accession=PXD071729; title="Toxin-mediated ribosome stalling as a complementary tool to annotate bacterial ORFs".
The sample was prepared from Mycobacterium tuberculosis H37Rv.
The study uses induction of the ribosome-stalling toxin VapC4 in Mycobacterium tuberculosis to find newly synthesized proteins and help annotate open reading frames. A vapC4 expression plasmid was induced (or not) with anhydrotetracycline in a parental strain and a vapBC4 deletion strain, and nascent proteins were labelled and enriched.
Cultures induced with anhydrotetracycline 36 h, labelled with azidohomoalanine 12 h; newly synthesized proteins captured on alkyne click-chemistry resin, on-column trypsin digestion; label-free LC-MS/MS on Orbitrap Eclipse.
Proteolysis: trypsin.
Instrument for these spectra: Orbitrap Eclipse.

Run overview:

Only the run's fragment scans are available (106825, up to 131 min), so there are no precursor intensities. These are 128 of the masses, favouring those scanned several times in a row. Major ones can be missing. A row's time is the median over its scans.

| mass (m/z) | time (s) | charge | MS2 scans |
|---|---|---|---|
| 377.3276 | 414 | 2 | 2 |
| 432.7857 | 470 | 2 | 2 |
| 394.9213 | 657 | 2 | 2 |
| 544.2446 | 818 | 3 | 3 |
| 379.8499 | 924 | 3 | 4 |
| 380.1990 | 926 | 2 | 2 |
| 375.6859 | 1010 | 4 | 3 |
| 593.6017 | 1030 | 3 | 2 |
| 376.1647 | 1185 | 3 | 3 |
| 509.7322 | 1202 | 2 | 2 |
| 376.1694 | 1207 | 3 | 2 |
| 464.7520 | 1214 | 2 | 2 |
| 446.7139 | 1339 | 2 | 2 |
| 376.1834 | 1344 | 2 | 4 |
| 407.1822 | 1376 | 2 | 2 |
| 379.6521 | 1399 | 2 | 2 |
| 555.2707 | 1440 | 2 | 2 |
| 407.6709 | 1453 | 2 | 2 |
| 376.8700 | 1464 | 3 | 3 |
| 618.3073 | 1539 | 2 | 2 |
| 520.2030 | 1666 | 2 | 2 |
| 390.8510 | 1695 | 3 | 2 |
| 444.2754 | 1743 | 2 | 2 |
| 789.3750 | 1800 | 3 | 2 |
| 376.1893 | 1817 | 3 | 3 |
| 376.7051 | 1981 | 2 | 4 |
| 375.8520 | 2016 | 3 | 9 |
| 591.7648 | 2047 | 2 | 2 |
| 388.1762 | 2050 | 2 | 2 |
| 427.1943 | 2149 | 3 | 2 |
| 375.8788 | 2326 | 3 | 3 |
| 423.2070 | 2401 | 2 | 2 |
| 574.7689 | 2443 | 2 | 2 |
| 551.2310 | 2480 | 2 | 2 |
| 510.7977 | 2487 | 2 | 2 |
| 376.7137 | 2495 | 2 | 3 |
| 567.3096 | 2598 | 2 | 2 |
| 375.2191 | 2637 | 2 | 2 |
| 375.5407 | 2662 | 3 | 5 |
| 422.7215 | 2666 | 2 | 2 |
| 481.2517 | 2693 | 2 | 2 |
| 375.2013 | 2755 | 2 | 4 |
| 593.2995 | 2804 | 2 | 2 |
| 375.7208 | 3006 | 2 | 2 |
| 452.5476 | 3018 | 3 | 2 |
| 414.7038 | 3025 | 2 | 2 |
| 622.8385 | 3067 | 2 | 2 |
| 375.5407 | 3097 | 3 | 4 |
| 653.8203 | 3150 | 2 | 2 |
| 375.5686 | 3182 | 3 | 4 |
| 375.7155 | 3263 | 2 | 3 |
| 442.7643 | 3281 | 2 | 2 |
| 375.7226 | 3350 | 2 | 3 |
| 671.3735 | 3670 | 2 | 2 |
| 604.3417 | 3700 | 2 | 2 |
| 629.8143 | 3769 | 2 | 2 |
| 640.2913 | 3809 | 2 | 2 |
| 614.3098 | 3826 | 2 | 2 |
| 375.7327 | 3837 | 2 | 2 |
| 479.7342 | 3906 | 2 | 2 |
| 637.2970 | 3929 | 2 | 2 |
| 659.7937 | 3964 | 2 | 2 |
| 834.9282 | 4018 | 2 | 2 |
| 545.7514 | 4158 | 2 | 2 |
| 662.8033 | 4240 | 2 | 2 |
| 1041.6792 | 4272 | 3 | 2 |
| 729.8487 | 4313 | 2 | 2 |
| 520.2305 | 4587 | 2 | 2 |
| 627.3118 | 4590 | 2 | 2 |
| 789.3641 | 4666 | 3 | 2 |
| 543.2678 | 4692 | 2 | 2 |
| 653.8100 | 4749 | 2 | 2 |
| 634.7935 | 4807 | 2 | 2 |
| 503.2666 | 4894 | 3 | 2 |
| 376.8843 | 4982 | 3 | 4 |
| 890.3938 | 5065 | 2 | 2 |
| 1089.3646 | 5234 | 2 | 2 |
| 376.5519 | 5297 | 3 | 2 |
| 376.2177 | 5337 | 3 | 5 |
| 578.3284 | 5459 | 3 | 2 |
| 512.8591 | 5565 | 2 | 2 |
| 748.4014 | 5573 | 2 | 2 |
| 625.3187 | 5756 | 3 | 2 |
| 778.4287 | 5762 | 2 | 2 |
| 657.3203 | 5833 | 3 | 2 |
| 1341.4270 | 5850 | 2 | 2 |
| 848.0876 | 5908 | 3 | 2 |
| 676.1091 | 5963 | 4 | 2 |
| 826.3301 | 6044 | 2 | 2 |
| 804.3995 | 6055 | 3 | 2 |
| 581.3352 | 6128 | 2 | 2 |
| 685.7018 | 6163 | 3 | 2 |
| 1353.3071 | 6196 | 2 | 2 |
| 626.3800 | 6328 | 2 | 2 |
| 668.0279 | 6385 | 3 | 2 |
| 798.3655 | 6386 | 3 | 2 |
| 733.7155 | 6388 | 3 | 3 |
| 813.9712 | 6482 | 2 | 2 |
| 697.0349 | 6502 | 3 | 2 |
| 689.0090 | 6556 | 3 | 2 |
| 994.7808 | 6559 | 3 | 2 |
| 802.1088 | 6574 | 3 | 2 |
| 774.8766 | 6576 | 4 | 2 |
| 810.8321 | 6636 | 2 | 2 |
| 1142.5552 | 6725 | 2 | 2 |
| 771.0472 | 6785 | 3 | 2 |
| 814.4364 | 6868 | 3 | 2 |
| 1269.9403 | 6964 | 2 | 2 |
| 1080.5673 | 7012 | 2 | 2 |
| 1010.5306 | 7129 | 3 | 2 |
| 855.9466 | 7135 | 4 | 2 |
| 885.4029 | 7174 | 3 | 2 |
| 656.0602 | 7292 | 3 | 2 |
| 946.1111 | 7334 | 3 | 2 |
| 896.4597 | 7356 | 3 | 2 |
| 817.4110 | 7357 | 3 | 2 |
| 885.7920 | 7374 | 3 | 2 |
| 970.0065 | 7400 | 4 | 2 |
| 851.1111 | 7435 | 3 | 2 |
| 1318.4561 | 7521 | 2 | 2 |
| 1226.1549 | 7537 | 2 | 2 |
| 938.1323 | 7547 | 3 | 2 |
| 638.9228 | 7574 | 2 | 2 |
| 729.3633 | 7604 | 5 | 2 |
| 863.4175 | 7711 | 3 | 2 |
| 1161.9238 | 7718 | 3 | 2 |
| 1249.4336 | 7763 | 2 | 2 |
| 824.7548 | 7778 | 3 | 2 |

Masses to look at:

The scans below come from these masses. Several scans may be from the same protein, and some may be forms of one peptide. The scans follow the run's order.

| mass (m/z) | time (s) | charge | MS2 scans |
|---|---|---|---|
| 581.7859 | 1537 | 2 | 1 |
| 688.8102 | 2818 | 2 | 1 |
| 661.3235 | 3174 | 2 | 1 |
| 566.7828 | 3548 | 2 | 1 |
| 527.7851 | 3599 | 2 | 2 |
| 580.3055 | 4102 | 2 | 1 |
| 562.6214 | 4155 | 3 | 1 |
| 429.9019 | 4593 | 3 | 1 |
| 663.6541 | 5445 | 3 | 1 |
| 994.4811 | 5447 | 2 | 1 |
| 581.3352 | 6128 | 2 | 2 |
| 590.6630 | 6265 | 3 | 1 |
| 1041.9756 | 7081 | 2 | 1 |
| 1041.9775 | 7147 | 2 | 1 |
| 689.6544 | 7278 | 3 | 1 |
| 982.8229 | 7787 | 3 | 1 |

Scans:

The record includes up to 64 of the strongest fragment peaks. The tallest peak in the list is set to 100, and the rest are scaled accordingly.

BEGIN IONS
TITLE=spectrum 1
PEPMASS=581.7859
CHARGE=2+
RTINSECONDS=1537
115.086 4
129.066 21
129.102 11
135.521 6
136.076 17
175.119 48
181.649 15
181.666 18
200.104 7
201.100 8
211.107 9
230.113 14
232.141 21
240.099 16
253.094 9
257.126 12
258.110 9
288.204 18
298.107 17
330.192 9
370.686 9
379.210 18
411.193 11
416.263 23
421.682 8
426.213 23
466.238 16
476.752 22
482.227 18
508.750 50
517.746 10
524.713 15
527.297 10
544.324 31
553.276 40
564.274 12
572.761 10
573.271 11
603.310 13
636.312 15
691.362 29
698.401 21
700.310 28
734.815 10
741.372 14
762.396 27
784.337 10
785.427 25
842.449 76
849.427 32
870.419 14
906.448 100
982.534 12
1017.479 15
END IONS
Peptide: GAQGSAM(ox)QQLR (prob. 0.99)
From: Conserved alanine and glycine and valine rich protein (Rv2696c, I6XF31)
Assigned peaks:
b2 129.066
y1 175.119
internal AQ 200.104
b3-NH3 240.099
b3 257.126
y2 288.204
y3 416.263
y9-H2O 2+ 508.750
y4-NH3 527.297
y4 544.324
y10 2+ 553.276
precursor-NH3 2+ 573.271
y5 691.362
y6-CH4SO 698.401
y6 762.396
y7-CH4SO 785.427
y8-CH4SO 842.449
y7 849.427
y8 906.448
y9-NH3 1017.479

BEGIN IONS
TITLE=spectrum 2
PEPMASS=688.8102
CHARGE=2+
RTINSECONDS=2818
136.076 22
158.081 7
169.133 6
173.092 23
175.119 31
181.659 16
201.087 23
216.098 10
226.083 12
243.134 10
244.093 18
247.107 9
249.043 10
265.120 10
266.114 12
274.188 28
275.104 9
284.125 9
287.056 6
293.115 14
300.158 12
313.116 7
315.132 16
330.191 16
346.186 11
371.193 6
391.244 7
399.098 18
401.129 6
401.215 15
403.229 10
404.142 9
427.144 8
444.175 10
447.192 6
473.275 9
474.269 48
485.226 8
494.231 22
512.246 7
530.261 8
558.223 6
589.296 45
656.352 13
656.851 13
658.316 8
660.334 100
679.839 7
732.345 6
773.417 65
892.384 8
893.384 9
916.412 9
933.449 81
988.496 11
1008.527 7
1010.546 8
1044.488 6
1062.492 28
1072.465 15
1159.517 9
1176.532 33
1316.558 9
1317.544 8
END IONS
Peptide: AENEC(cam)LADAEVR (prob. 0.99)
From: Hypothetical arginine and alanine rich protein (Rv2802c, P71649)
Assigned peaks:
a2 173.092
y1 175.119
b2 201.087
internal EN-CO 216.098
internal EN-H2O 226.083
internal EN 244.093
y2 274.188
internal LAD 300.158
b3 315.132
internal LADA 371.193
y3 403.229
b4-NH3 427.144
b4 444.175
y4 474.269
y5 589.296
y6 660.334
y7 773.417
y8 933.449
y9-H2O 1044.488
y9 1062.492
y10-NH3 1159.517
y10 1176.532

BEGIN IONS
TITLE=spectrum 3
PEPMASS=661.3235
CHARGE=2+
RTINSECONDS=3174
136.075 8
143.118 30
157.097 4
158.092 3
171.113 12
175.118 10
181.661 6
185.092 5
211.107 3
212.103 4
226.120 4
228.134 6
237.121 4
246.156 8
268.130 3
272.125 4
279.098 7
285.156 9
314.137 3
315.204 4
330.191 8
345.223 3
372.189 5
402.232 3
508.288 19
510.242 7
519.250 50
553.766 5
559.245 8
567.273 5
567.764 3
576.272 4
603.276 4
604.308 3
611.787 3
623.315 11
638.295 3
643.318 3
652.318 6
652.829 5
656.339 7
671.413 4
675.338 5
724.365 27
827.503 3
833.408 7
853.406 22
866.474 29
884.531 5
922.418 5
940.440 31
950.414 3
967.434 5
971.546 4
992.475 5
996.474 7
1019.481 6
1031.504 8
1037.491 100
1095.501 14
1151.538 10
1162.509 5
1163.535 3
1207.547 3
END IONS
Peptide: GLNPSETDYVAR (prob. 0.99)
From: Hypothetical arginine and alanine rich protein (Rv2802c, P71649)
Assigned peaks:
imm(Y) 136.075
a2 143.118
internal PS-CO 157.097
y1-NH3 158.092
b2 171.113
y1 175.118
internal PS 185.092
internal NP 212.103
internal LN 228.134
y2 246.156
b3-NH3 268.130
internal DY 279.098
b3 285.156
internal PSE 314.137
y3 345.223
y4 508.288
y9-H2O 2+ 510.242
y9 2+ 519.250
y10 2+ 576.272
y5 623.315
precursor-H2O 2+ 652.318
y6 724.365
y7 853.406
y8 940.440
y9-H2O 1019.481
y9 1037.491
y10 1151.538

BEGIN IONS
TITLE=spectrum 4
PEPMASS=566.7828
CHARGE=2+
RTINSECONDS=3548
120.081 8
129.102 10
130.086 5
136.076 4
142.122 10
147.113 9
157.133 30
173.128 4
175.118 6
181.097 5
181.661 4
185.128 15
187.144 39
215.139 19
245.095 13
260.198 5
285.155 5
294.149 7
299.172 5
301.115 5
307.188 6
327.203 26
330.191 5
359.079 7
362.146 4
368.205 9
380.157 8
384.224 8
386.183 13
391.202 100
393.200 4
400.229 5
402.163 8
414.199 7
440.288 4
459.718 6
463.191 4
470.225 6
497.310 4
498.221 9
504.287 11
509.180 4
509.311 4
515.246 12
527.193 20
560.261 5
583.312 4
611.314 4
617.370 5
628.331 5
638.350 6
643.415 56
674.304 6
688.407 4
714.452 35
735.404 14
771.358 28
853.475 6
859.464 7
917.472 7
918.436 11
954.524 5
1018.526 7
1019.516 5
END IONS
Peptide: TLFPNC(cam)PAGR (prob. 0.99)
From: Hypothetical arginine and alanine rich protein (Rv2802c, P71649)
Assigned peaks:
imm(F) 120.081
y1 175.118
a2 187.144
b2 215.139
y7 2+ 386.183
y4 400.229
y8 2+ 459.718
y5 560.261
y6 674.304
y7 771.358
y8 918.436
Another precursor seems to contribute: ITDNALIPM(ox)K (2+, m/z 566.31): y1 147.113, y2 294.149, y3 391.202, y4 504.287, b5 515.246, y5 617.370, b6 628.331, y6 688.407, y8 917.472, y9 1018.526

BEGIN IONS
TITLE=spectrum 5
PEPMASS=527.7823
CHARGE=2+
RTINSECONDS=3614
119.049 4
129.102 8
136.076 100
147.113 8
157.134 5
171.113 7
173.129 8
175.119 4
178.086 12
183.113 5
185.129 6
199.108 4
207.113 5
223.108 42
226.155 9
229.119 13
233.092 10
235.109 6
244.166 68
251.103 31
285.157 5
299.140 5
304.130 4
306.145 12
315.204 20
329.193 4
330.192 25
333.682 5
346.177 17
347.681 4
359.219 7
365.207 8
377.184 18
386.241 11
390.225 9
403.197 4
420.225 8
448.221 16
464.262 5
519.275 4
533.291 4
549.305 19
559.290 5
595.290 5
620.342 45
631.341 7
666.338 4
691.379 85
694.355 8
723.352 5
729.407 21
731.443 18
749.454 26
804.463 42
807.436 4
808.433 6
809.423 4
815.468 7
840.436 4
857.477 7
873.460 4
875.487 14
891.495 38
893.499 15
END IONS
Peptide: YSIAAYAAPK (prob. 0.99)
From: Conserved alanine and glycine and valine rich protein (Rv2696c, I6XF31)
Assigned peaks:
y1-H2O 129.102
imm(Y) 136.076
y1 147.113
internal IA-CO 157.134
internal IA 185.129
internal AY-CO 207.113
a2 223.108
y2-H2O 226.155
b2-H2O 233.092
internal AY 235.109
y2 244.166
b2 251.103
internal AAY 306.145
y3 315.204
b3-H2O 346.177
internal AAYA 377.184
y4 386.241
internal YAAP 403.197
precursor-NH3 2+ 519.275
y5 549.305
y6 620.342
y7 691.379
y8 804.463
y9 891.495

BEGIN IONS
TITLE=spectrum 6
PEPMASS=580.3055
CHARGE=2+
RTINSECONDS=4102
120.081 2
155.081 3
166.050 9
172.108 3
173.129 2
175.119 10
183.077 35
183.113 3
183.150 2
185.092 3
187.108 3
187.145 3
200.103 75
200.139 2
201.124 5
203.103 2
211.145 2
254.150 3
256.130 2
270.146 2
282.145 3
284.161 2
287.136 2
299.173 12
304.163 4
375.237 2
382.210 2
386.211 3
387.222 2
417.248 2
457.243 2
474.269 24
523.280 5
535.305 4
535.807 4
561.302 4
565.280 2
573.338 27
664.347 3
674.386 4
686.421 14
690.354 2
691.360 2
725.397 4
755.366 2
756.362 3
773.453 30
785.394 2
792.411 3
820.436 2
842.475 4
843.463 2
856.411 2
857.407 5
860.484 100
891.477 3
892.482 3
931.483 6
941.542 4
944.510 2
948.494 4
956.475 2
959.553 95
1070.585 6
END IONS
Peptide: EVAGELADSLR (prob. 0.70); or RGWAQSVAER (prob. 0.05); or other (prob. 0.25)
More than one peptide fits the precursor and some of the fragments.
From: Conserved alanine and glycine and valine rich protein (Rv2696c, I6XF31), if the peptide is right
Assigned peaks (top candidate):
y1 175.119
a2 201.124
b3-H2O 282.145
y3 375.237
y9-H2O 2+ 457.243
y5 561.302
y6 674.386
y9 931.483
Another precursor seems to contribute: AQVSSIVGLER (2+, m/z 579.83): b2 200.103, b3 299.173, y2 304.163, y3 417.248, y4 474.269, y5 573.338, y6 686.421, y7 773.453, y8 860.484, y9 959.553

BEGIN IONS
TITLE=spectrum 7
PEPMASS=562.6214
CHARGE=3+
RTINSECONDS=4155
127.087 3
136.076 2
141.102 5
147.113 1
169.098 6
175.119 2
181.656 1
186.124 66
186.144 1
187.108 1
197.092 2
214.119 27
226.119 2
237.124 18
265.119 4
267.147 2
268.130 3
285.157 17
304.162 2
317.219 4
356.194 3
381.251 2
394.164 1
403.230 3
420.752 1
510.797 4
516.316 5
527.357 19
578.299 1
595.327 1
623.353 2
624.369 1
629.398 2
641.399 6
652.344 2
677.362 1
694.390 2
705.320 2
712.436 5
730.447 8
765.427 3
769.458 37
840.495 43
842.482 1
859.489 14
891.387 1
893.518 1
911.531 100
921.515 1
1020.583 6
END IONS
Peptide: QAAVAVAALDAGATGDER (prob. 0.60); or other (prob. 0.40)
From: Broad-specificity linear acyl-CoA dehydrogenase FadE5 (fadE5, O53666), if the peptide is right
Assigned peaks:
y1 175.119
y2 304.162
y7 705.320
y9 891.387
Another precursor seems to contribute: TYETILVER (2+, m/z 562.30): b2 265.119, b3 394.164, y3 403.230, y4 516.316, y5 629.398, y6 730.447, y7 859.489

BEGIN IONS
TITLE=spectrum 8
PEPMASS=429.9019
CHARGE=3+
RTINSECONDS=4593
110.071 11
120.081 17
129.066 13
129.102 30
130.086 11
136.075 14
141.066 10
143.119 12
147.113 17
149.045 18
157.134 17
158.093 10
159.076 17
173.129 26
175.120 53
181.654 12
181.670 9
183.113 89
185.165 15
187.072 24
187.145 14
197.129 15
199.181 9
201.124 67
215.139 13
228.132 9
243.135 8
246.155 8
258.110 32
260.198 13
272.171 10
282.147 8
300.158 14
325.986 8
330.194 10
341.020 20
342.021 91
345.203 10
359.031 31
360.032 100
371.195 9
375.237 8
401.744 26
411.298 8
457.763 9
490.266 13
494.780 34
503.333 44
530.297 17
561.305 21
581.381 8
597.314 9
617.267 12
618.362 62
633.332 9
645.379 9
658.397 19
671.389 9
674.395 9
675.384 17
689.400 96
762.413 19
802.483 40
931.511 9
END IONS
Peptide: EVAGELADSLRK (prob. 0.99)
From: Conserved alanine and glycine and valine rich protein (Rv2696c, I6XF31)
Assigned peaks:
y1-H2O 129.102
y1-NH3 130.086
y1 147.113
a2 201.124
internal AGE 258.110
b3-H2O 282.147
b3 300.158
y6 2+ 345.203
internal AGEL 371.195
y7 2+ 401.744
y9 2+ 494.780
y4 503.333
y10 2+ 530.297
y5 618.362
y6-H2O 671.389
y6 689.400
y7 802.483

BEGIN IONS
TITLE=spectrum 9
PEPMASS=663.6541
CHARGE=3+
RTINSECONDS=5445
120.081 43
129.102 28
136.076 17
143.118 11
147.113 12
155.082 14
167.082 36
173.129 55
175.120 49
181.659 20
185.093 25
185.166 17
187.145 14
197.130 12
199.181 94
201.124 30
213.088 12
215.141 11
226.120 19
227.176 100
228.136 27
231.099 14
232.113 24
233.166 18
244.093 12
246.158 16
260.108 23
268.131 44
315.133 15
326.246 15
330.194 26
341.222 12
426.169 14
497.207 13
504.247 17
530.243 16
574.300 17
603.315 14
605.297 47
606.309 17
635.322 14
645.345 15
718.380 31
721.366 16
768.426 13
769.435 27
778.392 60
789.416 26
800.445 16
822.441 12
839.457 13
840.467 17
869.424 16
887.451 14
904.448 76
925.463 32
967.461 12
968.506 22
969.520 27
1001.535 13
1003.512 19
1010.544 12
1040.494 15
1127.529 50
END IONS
Peptide: C(cam)VVNGPQETVDALTEEAR picked at isotope +1 (prob. 0.99)
From: Conserved alanine and glycine and valine rich protein (Rv2696c, I6XF31)
Assigned peaks:
y1 175.120
a2 232.113
y2 246.158
b2 260.108
y4 504.247
b5 530.243
y5 605.297
y6 718.380
y7 789.416
y8 904.448
y9 1003.512

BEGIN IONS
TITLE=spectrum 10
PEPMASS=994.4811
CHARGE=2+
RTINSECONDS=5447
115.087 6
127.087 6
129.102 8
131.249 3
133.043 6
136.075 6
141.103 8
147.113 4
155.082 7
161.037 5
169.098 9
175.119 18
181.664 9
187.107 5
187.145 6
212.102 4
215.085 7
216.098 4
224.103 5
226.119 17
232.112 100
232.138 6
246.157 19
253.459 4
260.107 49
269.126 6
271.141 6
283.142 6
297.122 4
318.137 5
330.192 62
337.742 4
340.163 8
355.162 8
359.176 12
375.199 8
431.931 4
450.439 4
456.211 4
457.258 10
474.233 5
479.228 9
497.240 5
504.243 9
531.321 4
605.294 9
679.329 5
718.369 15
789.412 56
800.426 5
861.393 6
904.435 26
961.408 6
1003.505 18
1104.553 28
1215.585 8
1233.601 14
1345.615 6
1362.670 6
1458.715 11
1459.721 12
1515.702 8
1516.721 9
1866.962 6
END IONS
Peptide: C(cam)VVNGPQETVDALTEEAR (prob. 0.90)
From: Conserved alanine and glycine and valine rich protein (Rv2696c, I6XF31)
Assigned peaks:
internal GP-CO 127.087
a1 133.043
internal GP 155.082
y1 175.119
internal PQ 226.119
a2 232.112
y2 246.157
b2 260.107
internal NGP 269.126
internal VNG 271.141
internal GPQ 283.142
internal PQE 355.162
b3 359.176
y3 375.199
internal PQET 456.211
y4 504.243
y5 605.294
y6 718.369
y7 789.412
y8 904.435
y9 1003.505
y10 1104.553
y11-H2O 1215.585
y11 1233.601
y13 1458.715
y13 isotope 1459.721

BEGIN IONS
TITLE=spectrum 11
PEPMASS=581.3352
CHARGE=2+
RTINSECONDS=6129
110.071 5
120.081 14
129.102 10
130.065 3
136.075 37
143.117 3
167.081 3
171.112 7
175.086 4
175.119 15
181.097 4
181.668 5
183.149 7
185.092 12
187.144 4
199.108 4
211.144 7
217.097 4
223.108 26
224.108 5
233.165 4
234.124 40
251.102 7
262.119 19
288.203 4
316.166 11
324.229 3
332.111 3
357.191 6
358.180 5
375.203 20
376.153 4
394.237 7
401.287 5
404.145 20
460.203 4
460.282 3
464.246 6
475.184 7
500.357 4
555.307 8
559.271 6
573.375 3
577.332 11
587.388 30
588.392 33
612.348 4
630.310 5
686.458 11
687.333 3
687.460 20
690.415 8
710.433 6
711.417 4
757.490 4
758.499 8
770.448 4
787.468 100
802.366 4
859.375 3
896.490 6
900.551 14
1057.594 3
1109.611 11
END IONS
Peptide: NFLPLLTSTR (prob. 0.99)
From: Broad-specificity linear acyl-CoA dehydrogenase FadE5 (fadE5, O53666)
Assigned peaks:
imm(F) 120.081
y1 175.119
internal LP-CO 183.149
internal LP 211.144
a2 234.124
b2 262.119
internal LPL 324.229
b3-H2O 357.191
b3-NH3 358.180
b3 375.203
y7 2+ 394.237
y4 464.246
y5 577.332
y6 690.415
y7-NH3 770.448
y7 787.468
y8 900.551
Another precursor seems to contribute: SYAPTIGGVADHLATLR (3+, m/z 581.31): b2 251.102, y2 288.203, y5 573.375, y6 710.433, y8 896.490, y11 1109.611

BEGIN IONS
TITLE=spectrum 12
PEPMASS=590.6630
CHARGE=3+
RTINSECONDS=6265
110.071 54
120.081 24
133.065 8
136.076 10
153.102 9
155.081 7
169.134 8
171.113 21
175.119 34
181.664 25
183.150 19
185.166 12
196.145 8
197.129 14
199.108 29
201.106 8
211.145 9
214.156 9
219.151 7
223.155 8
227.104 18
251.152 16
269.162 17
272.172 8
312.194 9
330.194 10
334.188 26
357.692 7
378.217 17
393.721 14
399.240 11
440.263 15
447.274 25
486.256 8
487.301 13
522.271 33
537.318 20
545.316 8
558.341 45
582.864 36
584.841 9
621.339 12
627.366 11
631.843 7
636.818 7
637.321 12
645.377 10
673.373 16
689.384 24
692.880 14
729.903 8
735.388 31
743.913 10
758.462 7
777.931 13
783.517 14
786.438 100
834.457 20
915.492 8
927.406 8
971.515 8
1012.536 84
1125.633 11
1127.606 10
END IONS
Peptide: TPLPVHLPEPMAAQLR (prob. 0.99)
From: Conserved alanine and glycine and valine rich protein (Rv2696c, I6XF31)
Assigned peaks:
imm(H) 110.071
internal PV-CO 169.134
a2 171.113
y1 175.119
internal PL-CO 183.150
internal PV 197.129
b2 199.108
internal PL 211.145
internal HL-CO 223.155
internal PE 227.104
internal HL 251.152
b3 312.194
internal PVH 334.188
y7 2+ 393.721
y3-NH3 399.240
internal LPVH 447.274
y4 487.301
y5 558.341
b6-H2O 627.366
y11 2+ 631.843
b6 645.377
internal PVHLPE 673.373
y6 689.384
y13 2+ 729.903
b7 758.462
y14-NH3 2+ 777.931
y7 786.438
y9 1012.536
Another precursor seems to contribute: QLVSHGHFNVNGVHVNVPSYR (4+, m/z 590.81): y4 522.271, y5 621.339, y6 735.388, y7 834.457, y8 971.515, y10 1127.606

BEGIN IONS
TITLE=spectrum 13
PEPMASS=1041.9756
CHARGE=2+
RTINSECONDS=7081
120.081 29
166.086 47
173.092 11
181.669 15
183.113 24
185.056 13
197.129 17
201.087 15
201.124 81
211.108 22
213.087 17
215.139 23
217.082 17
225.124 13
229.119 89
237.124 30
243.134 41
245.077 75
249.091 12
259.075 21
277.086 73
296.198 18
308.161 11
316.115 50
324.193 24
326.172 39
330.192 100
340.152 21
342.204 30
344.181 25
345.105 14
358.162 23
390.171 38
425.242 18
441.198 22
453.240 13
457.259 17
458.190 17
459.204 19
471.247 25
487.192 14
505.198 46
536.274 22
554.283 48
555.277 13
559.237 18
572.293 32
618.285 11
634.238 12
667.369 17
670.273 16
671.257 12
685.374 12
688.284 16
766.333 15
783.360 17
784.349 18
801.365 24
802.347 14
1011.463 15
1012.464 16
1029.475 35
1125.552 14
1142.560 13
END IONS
Peptide: EVIETLDNDIM(ox)ELDEAAF (prob. 0.99)
From: Broad-specificity linear acyl-CoA dehydrogenase FadE5 (fadE5, O53666)
Assigned peaks:
imm(F) 120.081
y1 166.086
a2 201.124
b2-H2O 211.108
b2 229.119
y2 237.124
y3 308.161
internal DEA 316.115
b3-H2O 324.193
internal IET-H2O 326.172
internal ELD-H2O 340.152
b3 342.204
internal IET 344.181
internal DND 345.105
internal ELD 358.162
internal IM(ox)E 390.171
b4-H2O 453.240
internal LDND 458.190
b4 471.247
internal DIM(ox)E 505.198
b5-H2O 554.283
b5 572.293
b6-H2O 667.369
b6 685.374
b9-H2O 1011.463
b9-H2O isotope 1012.464
b9 1029.475
b10 1142.560

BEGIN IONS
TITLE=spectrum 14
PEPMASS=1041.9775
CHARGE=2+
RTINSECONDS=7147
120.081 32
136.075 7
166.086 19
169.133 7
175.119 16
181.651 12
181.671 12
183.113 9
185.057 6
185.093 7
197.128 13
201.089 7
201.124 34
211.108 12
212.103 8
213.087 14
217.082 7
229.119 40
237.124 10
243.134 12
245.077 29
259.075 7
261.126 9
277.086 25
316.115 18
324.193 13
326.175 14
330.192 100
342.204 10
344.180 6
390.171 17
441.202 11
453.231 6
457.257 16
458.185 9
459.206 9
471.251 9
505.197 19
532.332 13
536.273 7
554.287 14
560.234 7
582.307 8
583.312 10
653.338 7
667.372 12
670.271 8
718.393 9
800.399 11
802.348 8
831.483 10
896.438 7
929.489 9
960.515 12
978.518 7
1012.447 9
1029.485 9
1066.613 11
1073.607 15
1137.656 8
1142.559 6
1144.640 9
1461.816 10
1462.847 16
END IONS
The same precursor as scan 13. The peaks in common include scan 13's b2, b3, b4, b9, b10, y1 and y2.
Peptide: EVIETLDNDIM(ox)ELDEAAF (prob. 0.90)
From: Broad-specificity linear acyl-CoA dehydrogenase FadE5 (fadE5, O53666)
Assigned peaks:
imm(F) 120.081
y1 166.086
a2 201.124
b2-H2O 211.108
b2 229.119
y2 237.124
internal DEA 316.115
b3-H2O 324.193
b3 342.204
internal IET 344.180
internal IM(ox)E 390.171
b4-H2O 453.231
b4 471.251
internal DIM(ox)E 505.197
b5-H2O 554.287
b6-H2O 667.372
b7 800.399
b8-H2O 896.438
b9-NH3 1012.447
b9 1029.485
b10 1142.559

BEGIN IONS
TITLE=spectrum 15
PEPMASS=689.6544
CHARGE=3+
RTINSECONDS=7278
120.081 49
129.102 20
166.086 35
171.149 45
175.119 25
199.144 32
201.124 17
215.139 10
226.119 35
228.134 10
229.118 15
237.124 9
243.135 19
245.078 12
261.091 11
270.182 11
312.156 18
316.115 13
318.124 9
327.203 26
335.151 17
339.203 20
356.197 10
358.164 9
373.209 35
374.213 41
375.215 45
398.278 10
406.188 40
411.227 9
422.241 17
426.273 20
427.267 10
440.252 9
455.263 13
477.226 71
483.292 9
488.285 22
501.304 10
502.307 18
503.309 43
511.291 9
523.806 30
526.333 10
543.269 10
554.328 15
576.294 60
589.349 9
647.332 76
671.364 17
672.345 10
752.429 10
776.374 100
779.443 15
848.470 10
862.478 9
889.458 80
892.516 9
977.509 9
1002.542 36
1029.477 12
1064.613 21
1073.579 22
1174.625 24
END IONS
Compared with scan 13, this peptide measures about 16.00 Da lighter. Recurring here: scan 13's b2, b9, y1 and y2.
Peptide: EVIETLDNDIMELDEAAF (prob. 0.60); or other (prob. 0.40)
From: Broad-specificity linear acyl-CoA dehydrogenase FadE5 (fadE5, O53666), if the peptide is right
Assigned peaks:
imm(F) 120.081
y1 166.086
a2 201.124
b2 229.118
y2 237.124
b9 1029.477

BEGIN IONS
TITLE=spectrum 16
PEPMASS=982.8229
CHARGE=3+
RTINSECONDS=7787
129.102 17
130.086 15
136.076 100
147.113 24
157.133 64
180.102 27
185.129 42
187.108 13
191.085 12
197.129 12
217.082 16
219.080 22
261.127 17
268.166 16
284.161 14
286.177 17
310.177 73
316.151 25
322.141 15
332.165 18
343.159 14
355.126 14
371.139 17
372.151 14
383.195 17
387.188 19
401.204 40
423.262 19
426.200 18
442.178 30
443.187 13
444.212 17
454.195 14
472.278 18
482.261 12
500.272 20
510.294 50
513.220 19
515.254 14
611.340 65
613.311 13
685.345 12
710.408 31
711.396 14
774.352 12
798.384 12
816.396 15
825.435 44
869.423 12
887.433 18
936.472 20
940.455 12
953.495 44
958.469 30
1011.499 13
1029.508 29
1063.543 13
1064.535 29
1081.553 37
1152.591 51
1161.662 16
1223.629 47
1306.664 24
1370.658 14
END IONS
Peptide: ALTDVQGMAAALTGYLM(ox)AAQQDVTSLYK (prob. 0.99)
From: Broad-specificity linear acyl-CoA dehydrogenase FadE5 (fadE5, O53666)
Assigned peaks:
y1-H2O 129.102
y1-NH3 130.086
imm(Y) 136.076
y1 147.113
a2 157.133
b2 185.129
internal M(ox)A-CO 191.085
internal TD 217.082
internal M(ox)A 219.080
internal LM(ox) 261.127
b3-H2O 268.166
b3 286.177
y2 310.177
internal TDV 316.151
internal TGY 322.141
internal LM(ox)A 332.165
internal DVQ 343.159
internal QQD 372.151
b4-H2O 383.195
b4 401.204
y3 423.262
internal AQQD 443.187
internal TDVQ 444.212
a5 472.278
b5-H2O 482.261
b5 500.272
y4 510.294
y5 611.340
b7 685.345
y6 710.408
b8-H2O 798.384
b8 816.396
y7 825.435
b9-H2O 869.423
b9 887.433
y8-NH3 936.472
b10-H2O 940.455
y8 953.495
b10 958.469
b11-H2O 1011.499
b11 1029.508
y9-H2O 1063.543
y9-NH3 1064.535
y9 1081.553
y10 1152.591
y11 1223.629
y12-CH4SO 1306.664
y12 1370.658

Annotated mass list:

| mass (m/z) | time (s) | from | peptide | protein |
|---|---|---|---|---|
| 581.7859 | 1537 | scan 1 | GAQGSAM(ox)QQLR | Conserved alanine and glycine and valine rich protein (I6XF31) |
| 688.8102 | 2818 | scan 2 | AENEC(cam)LADAEVR | Hypothetical arginine and alanine rich protein (P71649) |
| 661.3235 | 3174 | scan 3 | GLNPSETDYVAR | Hypothetical arginine and alanine rich protein (P71649) |
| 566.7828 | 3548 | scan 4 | TLFPNC(cam)PAGR | Hypothetical arginine and alanine rich protein (P71649) |
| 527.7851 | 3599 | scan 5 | YSIAAYAAPK | Conserved alanine and glycine and valine rich protein (I6XF31) |
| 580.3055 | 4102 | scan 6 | EVAGELADSLR (uncertain) | Conserved alanine and glycine and valine rich protein (I6XF31), if the peptide is right |
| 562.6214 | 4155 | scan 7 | QAAVAVAALDAGATGDER (uncertain) | fadE5, if the peptide is right |
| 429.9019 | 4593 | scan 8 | EVAGELADSLRK | Conserved alanine and glycine and valine rich protein (I6XF31) |
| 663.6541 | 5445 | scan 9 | C(cam)VVNGPQETVDALTEEAR picked at isotope +1 | Conserved alanine and glycine and valine rich protein (I6XF31) |
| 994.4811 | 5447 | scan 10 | C(cam)VVNGPQETVDALTEEAR | Conserved alanine and glycine and valine rich protein (I6XF31) |
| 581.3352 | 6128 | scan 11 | NFLPLLTSTR | fadE5 |
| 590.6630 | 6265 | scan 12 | TPLPVHLPEPMAAQLR | Conserved alanine and glycine and valine rich protein (I6XF31) |
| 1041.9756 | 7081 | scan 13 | EVIETLDNDIM(ox)ELDEAAF | fadE5 |
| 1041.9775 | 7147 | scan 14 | EVIETLDNDIM(ox)ELDEAAF | fadE5 |
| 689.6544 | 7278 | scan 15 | EVIETLDNDIMELDEAAF (uncertain) | fadE5, if the peptide is right |
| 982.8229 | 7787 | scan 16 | ALTDVQGMAAALTGYLM(ox)AAQQDVTSLYK | fadE5 |

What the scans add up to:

- Scans 1, 5, 8, 9, 10 and 12: 5 peptides of Conserved alanine and glycine and valine rich protein (Rv2696c, I6XF31). These scans cover residues 107-116, 123-134, 172-189, 208-223 and 244-254 of its 259 residues. Scan 6 may belong here too.
- Scans 2, 3 and 4: 3 peptides of Hypothetical arginine and alanine rich protein (Rv2802c, P71649). These scans cover residues 78-89, 221-232 and 260-269 of its 347 residues.
- Scans 11, 13, 14 and 16: 3 peptides of Broad-specificity linear acyl-CoA dehydrogenase FadE5 (fadE5, O53666). These scans cover residues 500-527 and 584-611 of its 611 residues. Scans 7 and 15 may belong here too.